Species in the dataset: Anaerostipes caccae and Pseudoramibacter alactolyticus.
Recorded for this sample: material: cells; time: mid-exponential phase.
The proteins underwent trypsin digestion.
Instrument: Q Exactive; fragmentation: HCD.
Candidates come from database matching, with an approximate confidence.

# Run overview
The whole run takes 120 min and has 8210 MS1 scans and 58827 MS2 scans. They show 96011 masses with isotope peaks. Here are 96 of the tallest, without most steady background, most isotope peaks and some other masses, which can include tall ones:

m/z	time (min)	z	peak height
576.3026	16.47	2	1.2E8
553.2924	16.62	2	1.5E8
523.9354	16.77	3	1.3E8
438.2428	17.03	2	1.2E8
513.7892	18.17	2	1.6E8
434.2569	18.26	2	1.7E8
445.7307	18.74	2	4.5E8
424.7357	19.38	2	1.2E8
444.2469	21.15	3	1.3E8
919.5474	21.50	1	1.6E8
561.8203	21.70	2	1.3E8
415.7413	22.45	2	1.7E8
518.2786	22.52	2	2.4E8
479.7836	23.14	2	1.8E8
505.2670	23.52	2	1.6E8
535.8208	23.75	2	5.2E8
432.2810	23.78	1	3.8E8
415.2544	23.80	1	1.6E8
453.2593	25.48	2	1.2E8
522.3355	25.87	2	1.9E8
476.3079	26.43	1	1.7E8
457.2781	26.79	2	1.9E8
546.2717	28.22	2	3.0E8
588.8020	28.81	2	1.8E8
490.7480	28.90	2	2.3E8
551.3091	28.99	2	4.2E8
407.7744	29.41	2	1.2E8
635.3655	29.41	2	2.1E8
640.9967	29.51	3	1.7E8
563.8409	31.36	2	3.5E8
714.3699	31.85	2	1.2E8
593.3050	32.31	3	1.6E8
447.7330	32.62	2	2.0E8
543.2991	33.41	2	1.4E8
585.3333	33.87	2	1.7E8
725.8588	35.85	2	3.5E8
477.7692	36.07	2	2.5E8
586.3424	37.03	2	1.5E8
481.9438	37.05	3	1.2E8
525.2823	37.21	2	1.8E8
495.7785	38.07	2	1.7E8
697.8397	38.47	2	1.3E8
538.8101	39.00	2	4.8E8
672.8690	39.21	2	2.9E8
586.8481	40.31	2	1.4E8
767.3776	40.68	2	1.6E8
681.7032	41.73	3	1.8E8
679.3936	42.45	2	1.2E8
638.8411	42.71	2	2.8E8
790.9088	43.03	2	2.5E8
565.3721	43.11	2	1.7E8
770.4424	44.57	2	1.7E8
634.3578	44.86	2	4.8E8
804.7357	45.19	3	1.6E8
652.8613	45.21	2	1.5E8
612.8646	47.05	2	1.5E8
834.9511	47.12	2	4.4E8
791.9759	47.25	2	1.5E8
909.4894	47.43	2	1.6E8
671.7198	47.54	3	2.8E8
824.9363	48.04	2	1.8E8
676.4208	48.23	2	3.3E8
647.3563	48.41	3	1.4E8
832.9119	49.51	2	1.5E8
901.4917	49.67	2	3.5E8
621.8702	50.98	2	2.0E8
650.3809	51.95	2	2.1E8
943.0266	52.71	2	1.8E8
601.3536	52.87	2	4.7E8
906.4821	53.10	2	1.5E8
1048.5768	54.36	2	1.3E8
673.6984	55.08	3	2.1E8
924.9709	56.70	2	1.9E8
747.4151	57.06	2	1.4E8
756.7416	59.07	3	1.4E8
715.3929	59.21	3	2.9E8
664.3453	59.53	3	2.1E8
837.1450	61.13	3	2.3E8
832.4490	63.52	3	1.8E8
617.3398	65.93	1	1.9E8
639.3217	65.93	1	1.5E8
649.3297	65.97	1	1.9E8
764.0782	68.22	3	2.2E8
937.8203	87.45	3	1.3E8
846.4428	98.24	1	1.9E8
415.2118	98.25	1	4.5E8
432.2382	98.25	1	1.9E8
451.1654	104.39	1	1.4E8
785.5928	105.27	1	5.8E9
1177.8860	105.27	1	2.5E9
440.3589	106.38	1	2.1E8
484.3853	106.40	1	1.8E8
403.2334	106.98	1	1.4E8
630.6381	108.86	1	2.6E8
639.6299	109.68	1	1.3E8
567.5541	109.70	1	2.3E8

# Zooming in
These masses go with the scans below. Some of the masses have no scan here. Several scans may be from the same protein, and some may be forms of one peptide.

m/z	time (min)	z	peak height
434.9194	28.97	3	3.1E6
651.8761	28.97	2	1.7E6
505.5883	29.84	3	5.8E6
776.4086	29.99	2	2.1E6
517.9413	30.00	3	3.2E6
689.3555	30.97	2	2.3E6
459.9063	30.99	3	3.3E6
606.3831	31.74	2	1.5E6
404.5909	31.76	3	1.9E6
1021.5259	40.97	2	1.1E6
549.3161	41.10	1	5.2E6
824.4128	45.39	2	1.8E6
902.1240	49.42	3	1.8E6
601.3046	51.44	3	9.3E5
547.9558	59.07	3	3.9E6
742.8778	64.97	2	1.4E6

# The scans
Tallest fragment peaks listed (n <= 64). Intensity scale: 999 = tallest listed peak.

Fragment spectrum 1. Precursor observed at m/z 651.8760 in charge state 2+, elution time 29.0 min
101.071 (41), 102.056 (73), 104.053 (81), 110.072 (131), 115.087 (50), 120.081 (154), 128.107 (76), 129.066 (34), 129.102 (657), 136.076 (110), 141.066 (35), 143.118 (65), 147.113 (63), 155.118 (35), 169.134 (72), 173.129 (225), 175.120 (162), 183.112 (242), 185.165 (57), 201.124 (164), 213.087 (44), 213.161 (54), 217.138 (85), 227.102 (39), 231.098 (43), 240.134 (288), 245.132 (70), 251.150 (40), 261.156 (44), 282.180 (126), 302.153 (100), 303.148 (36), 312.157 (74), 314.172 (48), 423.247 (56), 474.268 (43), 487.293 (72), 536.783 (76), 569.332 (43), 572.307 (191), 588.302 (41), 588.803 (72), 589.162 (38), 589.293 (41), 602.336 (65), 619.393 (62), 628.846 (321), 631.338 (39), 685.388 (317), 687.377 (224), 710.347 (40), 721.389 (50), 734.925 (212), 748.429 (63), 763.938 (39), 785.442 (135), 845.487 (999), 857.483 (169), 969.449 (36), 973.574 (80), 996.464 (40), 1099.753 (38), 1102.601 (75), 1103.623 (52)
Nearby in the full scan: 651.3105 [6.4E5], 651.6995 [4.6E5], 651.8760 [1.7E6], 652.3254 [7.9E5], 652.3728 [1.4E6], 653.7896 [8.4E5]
Ions assigned: 175.120 = y1 +R | 619.393 = y5 | 748.429 = y6 +E | 845.487 = y7 +P | 423.247 = y7++ | 973.574 = y8 +K | 487.293 = y8++ | 602.336 = y10++ +TE | 201.124 = b2 +VT | 183.112 = b2-H2O | 312.157 = b3-H2O | 173.129 = a2 | 102.056 = E immonium | 120.081 = F immonium
Proposed sequence: VTEKPEILFAR (99%)
Protein: Methionine--tRNA ligase (metG, B0MFJ8, Anaerostipes caccae)

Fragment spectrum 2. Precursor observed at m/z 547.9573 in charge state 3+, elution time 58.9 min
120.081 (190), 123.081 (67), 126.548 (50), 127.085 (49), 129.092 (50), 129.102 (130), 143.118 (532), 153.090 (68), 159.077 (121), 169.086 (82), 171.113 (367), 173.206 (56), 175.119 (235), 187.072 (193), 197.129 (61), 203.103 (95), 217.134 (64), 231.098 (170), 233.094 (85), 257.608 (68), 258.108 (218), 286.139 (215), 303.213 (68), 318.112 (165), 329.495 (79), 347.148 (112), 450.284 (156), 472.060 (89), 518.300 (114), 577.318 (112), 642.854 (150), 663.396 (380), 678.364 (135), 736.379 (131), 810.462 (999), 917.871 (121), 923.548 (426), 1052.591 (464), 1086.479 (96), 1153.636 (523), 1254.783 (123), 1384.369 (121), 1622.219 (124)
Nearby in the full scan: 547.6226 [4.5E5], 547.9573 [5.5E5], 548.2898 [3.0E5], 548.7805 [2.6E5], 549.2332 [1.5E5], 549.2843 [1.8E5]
Ions assigned: 175.119 = y1 +R | 303.213 = y2 +K | 450.284 = y3 +F | 663.396 = y5 +NV | 810.462 = y6 +F | 923.548 = y7 +I | 1052.591 = y8 +E | 1153.636 = y9 +T | 577.318 = y9++ | 678.364 = y11++ +AM | 171.113 = b2 +VA | 286.139 = b3 +D | 217.134 = y3-NH3++ | 143.118 = a2 | 159.077 = int AD-CO | 187.072 = int AD | 203.103 = int TE-CO | 231.098 = int TE | 233.094 = int MT | 258.108 = int ADA | 318.112 = int DAM | 120.081 = F immonium
Proposed sequence: VADAMTEIFNVFKR selected as M+1 (99%)
Protein: Methionine--tRNA ligase (metG, B0MFJ8, Anaerostipes caccae)

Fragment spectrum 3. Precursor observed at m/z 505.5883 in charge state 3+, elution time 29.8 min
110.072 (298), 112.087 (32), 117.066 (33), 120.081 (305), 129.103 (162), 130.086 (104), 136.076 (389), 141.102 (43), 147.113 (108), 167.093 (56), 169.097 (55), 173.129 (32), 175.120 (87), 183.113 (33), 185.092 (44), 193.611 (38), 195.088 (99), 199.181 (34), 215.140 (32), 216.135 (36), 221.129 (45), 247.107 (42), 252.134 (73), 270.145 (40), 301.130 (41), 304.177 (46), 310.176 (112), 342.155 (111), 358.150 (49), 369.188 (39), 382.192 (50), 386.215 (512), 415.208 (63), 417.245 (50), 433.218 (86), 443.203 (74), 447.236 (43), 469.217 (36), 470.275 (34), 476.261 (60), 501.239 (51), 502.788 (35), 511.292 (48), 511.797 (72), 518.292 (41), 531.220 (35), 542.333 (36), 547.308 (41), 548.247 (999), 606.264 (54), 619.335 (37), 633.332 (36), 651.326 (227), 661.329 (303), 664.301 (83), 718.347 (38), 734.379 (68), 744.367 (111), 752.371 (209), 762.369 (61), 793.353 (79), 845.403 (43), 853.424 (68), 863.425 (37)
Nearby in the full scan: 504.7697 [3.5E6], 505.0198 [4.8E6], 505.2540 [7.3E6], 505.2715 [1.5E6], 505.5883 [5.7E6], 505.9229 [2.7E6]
Ions assigned: 147.113 = y1 +K | 310.176 = y2 +Y | 447.236 = y3 +H | 651.326 = y5 +FG | 752.371 = y6 +T | 853.424 = y7 +T | 304.177 = b2 +RF | 433.218 = b3 +E | 548.247 = b4 +D | 661.329 = b5 +L | 863.425 = b7 +TT | 129.103 = y1-H2O | 130.086 = y1-NH3 | 415.208 = b3-H2O | 531.220 = b4-NH3 | 744.367 = b6-H2O | 633.332 = a5 | 167.093 = int GH-CO | 195.088 = int GH | 215.140 = int LT | 301.130 = int HY | 342.155 = int FGH | 358.150 = int GHY | 443.203 = int TFGH | 110.072 = H immonium | 112.087 = R-NH3 immonium | 120.081 = F immonium | 136.076 = Y immonium
Proposed sequence: RFEDLTTFGHYK selected as M+1 (99%)
Protein: Methionine--tRNA ligase (metG, B0MFJ8, Anaerostipes caccae)

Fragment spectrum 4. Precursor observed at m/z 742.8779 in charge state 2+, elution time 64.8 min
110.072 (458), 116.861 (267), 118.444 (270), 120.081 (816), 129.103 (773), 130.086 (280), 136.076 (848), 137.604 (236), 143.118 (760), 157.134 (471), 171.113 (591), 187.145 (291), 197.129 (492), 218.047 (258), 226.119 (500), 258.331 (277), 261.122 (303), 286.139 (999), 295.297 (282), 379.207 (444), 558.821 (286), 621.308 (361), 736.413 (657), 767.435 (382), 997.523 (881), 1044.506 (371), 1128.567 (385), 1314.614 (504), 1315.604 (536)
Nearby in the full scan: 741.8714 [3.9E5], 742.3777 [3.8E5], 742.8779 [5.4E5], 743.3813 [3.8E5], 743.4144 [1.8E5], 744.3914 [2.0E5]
Ions assigned: 767.435 = y6 | 997.523 = y8 +TE | 1128.567 = y9 +M | 1314.614 = y11 +DA | 171.113 = b2 +VA | 286.139 = b3 +D | 129.103 = y1-H2O | 130.086 = y1-NH3 | 143.118 = a2 | 120.081 = F immonium
Proposed sequence: VADAMTEIFNVFK (90%)
Protein: Methionine--tRNA ligase (metG, B0MFJ8, Anaerostipes caccae)

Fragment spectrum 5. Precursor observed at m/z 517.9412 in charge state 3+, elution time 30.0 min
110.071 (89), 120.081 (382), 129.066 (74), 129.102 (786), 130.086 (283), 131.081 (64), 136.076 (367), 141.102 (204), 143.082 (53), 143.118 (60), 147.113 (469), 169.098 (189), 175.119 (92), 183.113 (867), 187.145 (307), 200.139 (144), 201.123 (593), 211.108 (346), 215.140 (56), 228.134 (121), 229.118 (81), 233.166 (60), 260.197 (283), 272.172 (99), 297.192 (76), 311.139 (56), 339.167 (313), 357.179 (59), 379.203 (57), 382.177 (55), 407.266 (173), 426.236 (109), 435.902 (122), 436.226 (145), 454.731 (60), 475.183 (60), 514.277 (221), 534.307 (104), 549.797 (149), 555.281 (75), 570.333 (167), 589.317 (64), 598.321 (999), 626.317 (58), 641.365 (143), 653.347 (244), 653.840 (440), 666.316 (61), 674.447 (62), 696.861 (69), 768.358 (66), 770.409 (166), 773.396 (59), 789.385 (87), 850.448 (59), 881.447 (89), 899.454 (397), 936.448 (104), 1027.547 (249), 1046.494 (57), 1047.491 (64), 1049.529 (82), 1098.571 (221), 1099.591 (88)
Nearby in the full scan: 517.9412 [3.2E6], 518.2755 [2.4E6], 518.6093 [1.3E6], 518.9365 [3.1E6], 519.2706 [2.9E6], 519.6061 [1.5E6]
Ions assigned: 147.113 = y1 +K | 260.197 = y2 +L | 407.266 = y3 +F | 570.333 = y4 +Y | 641.365 = y5 +A | 770.409 = y6 +E | 899.454 = y7 +E | 1027.547 = y8 +K | 514.277 = y8++ | 1098.571 = y9 +A | 549.797 = y9++ | 598.321 = y10++ +P | 229.118 = b2 +EV | 357.179 = b3 +Q | 129.102 = y1-H2O | 130.086 = y1-NH3 | 881.447 = y7-H2O | 589.317 = y10-H2O++ | 653.347 = y11-H2O++ | 653.840 = y11-NH3++ | 211.108 = b2-H2O | 339.167 = b3-H2O | 436.226 = b4-H2O | 201.123 = a2 | 141.102 = int PA-CO | 169.098 = int PA | 200.139 = int AK | 228.134 = int VQ | 297.192 = int PAK | 311.139 = int YF | 382.177 = int AYF | 426.236 = int PAKE | 555.281 = int PAKEE | 626.317 = int PAKEEA | 120.081 = F immonium | 136.076 = Y immonium
Proposed sequence: EVQPAKEEAYFLK (99%)
Protein: Methionine--tRNA ligase (metG, B0MFJ8, Anaerostipes caccae)

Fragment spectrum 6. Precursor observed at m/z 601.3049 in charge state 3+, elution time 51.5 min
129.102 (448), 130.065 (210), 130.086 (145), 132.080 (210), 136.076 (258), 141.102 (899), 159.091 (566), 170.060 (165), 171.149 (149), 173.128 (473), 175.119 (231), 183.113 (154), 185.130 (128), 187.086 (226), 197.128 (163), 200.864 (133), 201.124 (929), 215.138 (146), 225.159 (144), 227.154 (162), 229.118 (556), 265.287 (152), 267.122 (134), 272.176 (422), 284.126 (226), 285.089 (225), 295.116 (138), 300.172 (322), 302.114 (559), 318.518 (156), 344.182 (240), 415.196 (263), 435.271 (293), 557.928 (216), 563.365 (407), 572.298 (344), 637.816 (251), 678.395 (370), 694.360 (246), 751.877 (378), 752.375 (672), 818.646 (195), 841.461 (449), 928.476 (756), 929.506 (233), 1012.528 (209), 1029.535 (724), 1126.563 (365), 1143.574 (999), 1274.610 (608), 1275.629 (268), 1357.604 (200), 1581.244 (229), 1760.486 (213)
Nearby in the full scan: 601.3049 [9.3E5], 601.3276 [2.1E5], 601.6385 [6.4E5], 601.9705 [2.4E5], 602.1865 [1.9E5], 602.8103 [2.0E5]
Ions assigned: 175.119 = y1 +R | 435.271 = y3 +FI | 563.365 = y4 +K | 678.395 = y5 +D | 841.461 = y6 +Y | 928.476 = y7 +S | 1029.535 = y8 +T | 1143.574 = y9 +N | 572.298 = y9++ | 1274.610 = y10 +M | 637.816 = y10++ | 694.360 = y11++ +L | 751.877 = y12++ +D | 300.172 = b2 +IW | 415.196 = b3 +D | 1012.528 = y8-NH3 | 1126.563 = y9-NH3 | 272.176 = a2 | 201.124 = int DL-CO | 229.118 = int DL | 302.114 = int WD | 136.076 = Y immonium | 159.091 = W immonium | 752.375 = y12++ isotope
Proposed sequence: IWDLMNTSYDKFIR (99%)
Protein: Methionine--tRNA ligase (metG, B0MFJ8, Anaerostipes caccae)

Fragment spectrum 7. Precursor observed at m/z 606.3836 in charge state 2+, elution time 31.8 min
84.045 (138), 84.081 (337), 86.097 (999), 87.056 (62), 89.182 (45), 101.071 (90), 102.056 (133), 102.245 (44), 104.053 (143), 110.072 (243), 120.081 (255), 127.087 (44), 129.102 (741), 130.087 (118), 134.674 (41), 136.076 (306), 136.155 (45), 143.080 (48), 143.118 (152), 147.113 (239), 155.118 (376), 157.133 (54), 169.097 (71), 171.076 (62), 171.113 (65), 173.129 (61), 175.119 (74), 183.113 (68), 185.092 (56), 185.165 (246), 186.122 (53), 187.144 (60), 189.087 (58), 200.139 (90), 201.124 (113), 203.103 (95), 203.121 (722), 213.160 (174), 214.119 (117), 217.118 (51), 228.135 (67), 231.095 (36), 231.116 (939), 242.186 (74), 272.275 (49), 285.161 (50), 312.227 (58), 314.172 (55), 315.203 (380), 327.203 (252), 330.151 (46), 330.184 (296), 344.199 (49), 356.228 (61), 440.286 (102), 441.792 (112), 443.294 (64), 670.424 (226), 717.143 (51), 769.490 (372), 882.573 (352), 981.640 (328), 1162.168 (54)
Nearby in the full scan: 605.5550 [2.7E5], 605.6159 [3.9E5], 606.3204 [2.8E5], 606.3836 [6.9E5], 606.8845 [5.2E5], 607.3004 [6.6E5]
Ions assigned: 147.113 = y1 +K | 315.203 = y3 +PA | 443.294 = y4 +K | 670.424 = y6 +NL | 769.490 = y7 +V | 882.573 = y8 +L | 441.792 = y8++ | 981.640 = y9 +V | 231.116 = b2 +VM | 330.184 = b3 +V | 129.102 = y1-H2O | 130.087 = y1-NH3 | 200.139 = y2-H2O | 201.124 = y2-NH3 | 327.203 = y6-NH3++ | 203.121 = a2 | 169.097 = int PA | 185.165 = int VL-CO | 186.122 = int VN-CO | 213.160 = int VL | 214.119 = int VN | 228.135 = int NL | 242.186 = int LK | 312.227 = int VLV | 344.199 = int MVL | 356.228 = int NLK | 440.286 = int LVNL | 84.081 = K-NH3 immonium | 86.097 = L/I immonium | 87.056 = N immonium | 104.053 = M immonium
Proposed sequence: VMVLVNLKPAK (99%)
Protein: Methionine--tRNA ligase (metG, B0MFJ8, Anaerostipes caccae)

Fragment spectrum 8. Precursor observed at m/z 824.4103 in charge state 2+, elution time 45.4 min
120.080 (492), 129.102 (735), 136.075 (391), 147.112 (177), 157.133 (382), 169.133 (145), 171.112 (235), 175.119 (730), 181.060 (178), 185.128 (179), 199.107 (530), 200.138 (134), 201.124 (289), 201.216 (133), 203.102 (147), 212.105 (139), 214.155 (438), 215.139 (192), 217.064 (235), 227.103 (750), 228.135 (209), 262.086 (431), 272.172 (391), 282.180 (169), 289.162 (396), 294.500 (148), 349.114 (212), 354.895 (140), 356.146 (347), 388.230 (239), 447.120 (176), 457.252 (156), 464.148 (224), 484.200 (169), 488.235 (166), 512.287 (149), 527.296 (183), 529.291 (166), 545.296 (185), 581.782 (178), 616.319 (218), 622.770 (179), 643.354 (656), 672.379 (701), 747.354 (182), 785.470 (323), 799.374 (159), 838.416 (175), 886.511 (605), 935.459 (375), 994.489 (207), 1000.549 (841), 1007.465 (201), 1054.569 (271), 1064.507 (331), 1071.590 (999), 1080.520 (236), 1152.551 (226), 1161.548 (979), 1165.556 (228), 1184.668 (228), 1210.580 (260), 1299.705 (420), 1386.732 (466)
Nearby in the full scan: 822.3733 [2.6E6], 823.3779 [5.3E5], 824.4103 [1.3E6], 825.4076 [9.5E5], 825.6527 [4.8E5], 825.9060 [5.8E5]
Ions assigned: 175.119 = y1 +R | 289.162 = y2 +N | 388.230 = y3 +V | 672.379 = y6 +GNL | 785.470 = y7 +L | 886.511 = y8 +T | 1000.549 = y9 +N | 1071.590 = y10 +A | 1184.668 = y11 +L | 1299.705 = y12 +D | 1386.732 = y13 +S | 262.086 = b2 +M(ox)N | 349.114 = b3 +S | 464.148 = b4 +D | 1054.569 = y10-NH3 | 527.296 = y10-H2O++ | 447.120 = b4-NH3
Proposed sequence: M(ox)NSDLANTLGNLVNR (99%)
Protein: Methionine--tRNA ligase (metG, B0MFJ8, Anaerostipes caccae)

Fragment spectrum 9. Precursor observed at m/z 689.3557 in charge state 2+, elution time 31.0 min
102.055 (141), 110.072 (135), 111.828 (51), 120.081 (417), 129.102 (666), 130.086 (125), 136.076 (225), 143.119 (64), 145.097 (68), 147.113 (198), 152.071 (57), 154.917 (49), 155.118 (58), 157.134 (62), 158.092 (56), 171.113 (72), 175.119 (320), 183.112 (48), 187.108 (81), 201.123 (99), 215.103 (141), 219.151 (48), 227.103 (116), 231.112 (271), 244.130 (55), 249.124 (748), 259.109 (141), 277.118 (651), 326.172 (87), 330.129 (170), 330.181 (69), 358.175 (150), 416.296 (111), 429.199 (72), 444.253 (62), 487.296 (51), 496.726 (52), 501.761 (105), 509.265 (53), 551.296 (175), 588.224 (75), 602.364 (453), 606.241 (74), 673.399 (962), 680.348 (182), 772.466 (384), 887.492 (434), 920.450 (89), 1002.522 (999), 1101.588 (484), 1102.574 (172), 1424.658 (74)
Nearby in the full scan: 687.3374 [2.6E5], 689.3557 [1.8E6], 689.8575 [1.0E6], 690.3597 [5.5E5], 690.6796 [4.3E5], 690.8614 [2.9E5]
Ions assigned: 175.119 = y1 +R | 416.296 = y3 +IK | 602.364 = y5 +GE | 673.399 = y6 +A | 772.466 = y7 +V | 887.492 = y8 +D | 444.253 = y8++ | 1002.522 = y9 +D | 501.761 = y9++ | 1101.588 = y10 +V | 551.296 = y10++ | 277.118 = b2 +EF | 606.241 = b5 +VDD | 158.092 = y1-NH3 | 259.109 = b2-H2O | 358.175 = b3-H2O | 588.224 = b5-H2O | 102.055 = a1 | 249.124 = a2 | 680.348 = p-H2O++ | 143.119 = int VA-CO | 171.113 = int VA | 187.108 = int VD-CO | 215.103 = int VD | 330.129 = int VDD | 429.199 = int VDDV | 120.081 = F immonium
Proposed sequence: EFVDDVAGEIKR (99%)
Protein: Methionine--tRNA ligase (metG, B0MFJ8, Anaerostipes caccae)

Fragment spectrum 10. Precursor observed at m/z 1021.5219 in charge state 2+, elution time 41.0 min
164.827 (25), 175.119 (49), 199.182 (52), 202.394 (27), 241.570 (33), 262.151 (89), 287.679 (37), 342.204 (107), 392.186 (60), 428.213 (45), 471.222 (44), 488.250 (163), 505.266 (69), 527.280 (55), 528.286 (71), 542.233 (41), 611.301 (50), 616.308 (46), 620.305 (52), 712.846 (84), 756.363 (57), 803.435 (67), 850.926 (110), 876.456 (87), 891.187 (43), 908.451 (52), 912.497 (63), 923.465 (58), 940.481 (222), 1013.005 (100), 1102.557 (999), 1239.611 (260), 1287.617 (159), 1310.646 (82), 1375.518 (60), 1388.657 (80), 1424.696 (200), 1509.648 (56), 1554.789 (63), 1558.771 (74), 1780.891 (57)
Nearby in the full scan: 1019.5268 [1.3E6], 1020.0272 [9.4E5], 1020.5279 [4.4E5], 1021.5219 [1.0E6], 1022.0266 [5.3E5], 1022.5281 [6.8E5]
Ions assigned: 175.119 = y1 +R | 262.151 = y2 +S | 488.250 = y4 +PE | 616.308 = y5 +Q | 876.456 = y7 +FI | 1102.557 = y9 +PE | 1239.611 = y10 +H | 620.305 = y10++ | 1310.646 = y11 +A | 1424.696 = y12 +N | 712.846 = y12++ | 850.926 = y14++ +YI | 908.451 = y15++ +D | 342.204 = b3 +LID | 505.266 = b4 +Y | 803.435 = b7 +INA | 940.481 = b8 +H | 1554.789 = b13 | 1780.891 = b15 +PE | 471.222 = y4-NH3 | 611.301 = y10-H2O++ | 923.465 = b8-NH3 | 199.182 = a2 | 912.497 = a8 | 1013.005 = p-NH3++
Proposed sequence: LIDYINAHPEFIQPESR (99%)
Protein: Methionine--tRNA ligase (metG, B0MFJ8, Anaerostipes caccae)

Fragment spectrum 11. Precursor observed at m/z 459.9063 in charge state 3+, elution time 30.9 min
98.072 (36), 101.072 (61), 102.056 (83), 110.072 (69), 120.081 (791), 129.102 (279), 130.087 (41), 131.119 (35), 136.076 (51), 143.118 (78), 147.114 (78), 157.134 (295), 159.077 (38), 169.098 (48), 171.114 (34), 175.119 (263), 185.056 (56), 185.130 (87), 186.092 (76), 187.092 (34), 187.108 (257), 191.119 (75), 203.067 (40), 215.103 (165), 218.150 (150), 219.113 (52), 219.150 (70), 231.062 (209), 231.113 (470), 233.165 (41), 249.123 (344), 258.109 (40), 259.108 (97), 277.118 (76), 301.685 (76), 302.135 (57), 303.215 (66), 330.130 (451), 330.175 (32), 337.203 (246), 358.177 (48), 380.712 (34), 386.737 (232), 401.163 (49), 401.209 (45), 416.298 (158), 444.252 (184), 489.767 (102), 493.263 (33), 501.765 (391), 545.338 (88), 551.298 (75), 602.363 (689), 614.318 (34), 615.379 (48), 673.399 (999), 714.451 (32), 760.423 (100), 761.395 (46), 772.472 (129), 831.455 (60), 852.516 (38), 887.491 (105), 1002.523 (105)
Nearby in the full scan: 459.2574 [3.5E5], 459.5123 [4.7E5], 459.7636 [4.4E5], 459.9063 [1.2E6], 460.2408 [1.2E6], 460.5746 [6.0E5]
Same neutral mass as scan 9, at another charge and at about the same time. Recurring here: that scan's y5, y6, y7, y8, y8++, y9, y9++ and y10++.
Ions assigned: 175.119 = y1 +R | 303.215 = y2 +K | 416.298 = y3 +I | 545.338 = y4 +E | 602.363 = y5 +G | 301.685 = y5++ | 673.399 = y6 +A | 337.203 = y6++ | 772.472 = y7 +V | 386.737 = y7++ | 887.491 = y8 +D | 444.252 = y8++ | 1002.523 = y9 +D | 501.765 = y9++ | 551.298 = y10++ +V | 277.118 = b2 +EF | 259.108 = b2-H2O | 358.177 = b3-H2O | 102.056 = a1 | 249.123 = a2 | 143.118 = int VA-CO | 171.114 = int VA | 187.108 = int VD-CO | 203.067 = int DD-CO | 215.103 = int VD | 231.062 = int DD | 258.109 = int AGE | 330.130 = int VDD | 120.081 = F immonium
Proposed sequence: EFVDDVAGEIKR (99%)
Protein: Methionine--tRNA ligase (metG, B0MFJ8, Anaerostipes caccae)

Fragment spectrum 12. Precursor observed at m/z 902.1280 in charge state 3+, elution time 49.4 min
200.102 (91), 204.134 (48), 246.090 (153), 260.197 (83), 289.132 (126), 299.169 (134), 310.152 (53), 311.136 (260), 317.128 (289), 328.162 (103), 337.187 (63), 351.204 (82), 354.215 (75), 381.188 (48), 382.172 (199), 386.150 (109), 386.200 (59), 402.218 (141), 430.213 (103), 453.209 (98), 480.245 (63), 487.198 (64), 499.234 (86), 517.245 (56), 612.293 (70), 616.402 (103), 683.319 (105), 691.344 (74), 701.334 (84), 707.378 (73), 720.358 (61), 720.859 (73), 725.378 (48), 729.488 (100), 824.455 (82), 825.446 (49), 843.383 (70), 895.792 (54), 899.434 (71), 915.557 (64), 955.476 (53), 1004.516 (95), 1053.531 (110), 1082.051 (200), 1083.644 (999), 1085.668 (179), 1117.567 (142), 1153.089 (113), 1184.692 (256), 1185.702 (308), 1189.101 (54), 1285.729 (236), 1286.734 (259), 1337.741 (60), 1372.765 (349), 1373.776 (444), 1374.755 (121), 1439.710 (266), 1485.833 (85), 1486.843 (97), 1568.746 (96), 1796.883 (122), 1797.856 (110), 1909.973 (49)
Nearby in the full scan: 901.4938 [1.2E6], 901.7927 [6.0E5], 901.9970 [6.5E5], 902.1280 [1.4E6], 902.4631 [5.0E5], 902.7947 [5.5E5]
Ions assigned: 204.134 = y2 +GK | 351.204 = y3 +F | 480.245 = y4 +E | 843.383 = y7 +TFD | 1439.710 = y12 | 720.358 = y12++ | 1568.746 = y13 +E | 1796.883 = y15 +DI | 1909.973 = y16 +I | 955.476 = y16++ | 1053.531 = y18++ +PV | 1082.051 = y19++ +G | 1117.567 = y20++ +A | 1153.089 = y21++ +A | 200.102 = b2 +QA | 328.162 = b3 +Q | 289.132 = y5-H2O++ | 310.152 = b3-H2O | 311.136 = b3-NH3 | 381.188 = b4-H2O | 382.172 = b4-NH3 | 453.209 = b5-NH3 | 1004.516 = b11-H2O | 895.792 = p-H2O+++ | 720.859 = y12++ isotope
Proposed sequence: QAQAAAGPVIDIEPKEEITFDEFGK selected as M+1 (99%)
Protein: Methionine--tRNA ligase (metG, B0MFJ8, Anaerostipes caccae)

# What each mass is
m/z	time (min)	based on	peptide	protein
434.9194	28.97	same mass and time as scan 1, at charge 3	VTEKPEILFAR	metG
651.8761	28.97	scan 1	VTEKPEILFAR	metG
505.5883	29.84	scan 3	RFEDLTTFGHYK selected as M+1	metG
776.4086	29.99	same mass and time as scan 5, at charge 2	EVQPAKEEAYFLK	metG
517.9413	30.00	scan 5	EVQPAKEEAYFLK	metG
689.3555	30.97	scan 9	EFVDDVAGEIKR	metG
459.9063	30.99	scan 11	EFVDDVAGEIKR	metG
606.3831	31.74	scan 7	VMVLVNLKPAK	metG
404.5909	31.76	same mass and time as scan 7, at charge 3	VMVLVNLKPAK	metG
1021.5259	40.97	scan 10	LIDYINAHPEFIQPESR	metG
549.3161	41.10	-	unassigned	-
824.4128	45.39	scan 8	M(ox)NSDLANTLGNLVNR	metG
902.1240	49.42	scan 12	QAQAAAGPVIDIEPKEEITFDEFGK selected as M+1	metG
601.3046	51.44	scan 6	IWDLMNTSYDKFIR	metG
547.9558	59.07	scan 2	VADAMTEIFNVFKR selected as M+1	metG
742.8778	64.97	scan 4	VADAMTEIFNVFK	metG

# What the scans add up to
- Scans 1, 2, 3, 4, 5, 6, 7, 8, 9, 10, 11 and 12: 11 peptides of Methionine--tRNA ligase (metG, B0MFJ8, Anaerostipes caccae). These scans cover residues 70-95, 151-163, 171-187, 348-362, 408-421, 483-494, 499-509, 526-550 and 602-612 of its 648 residues.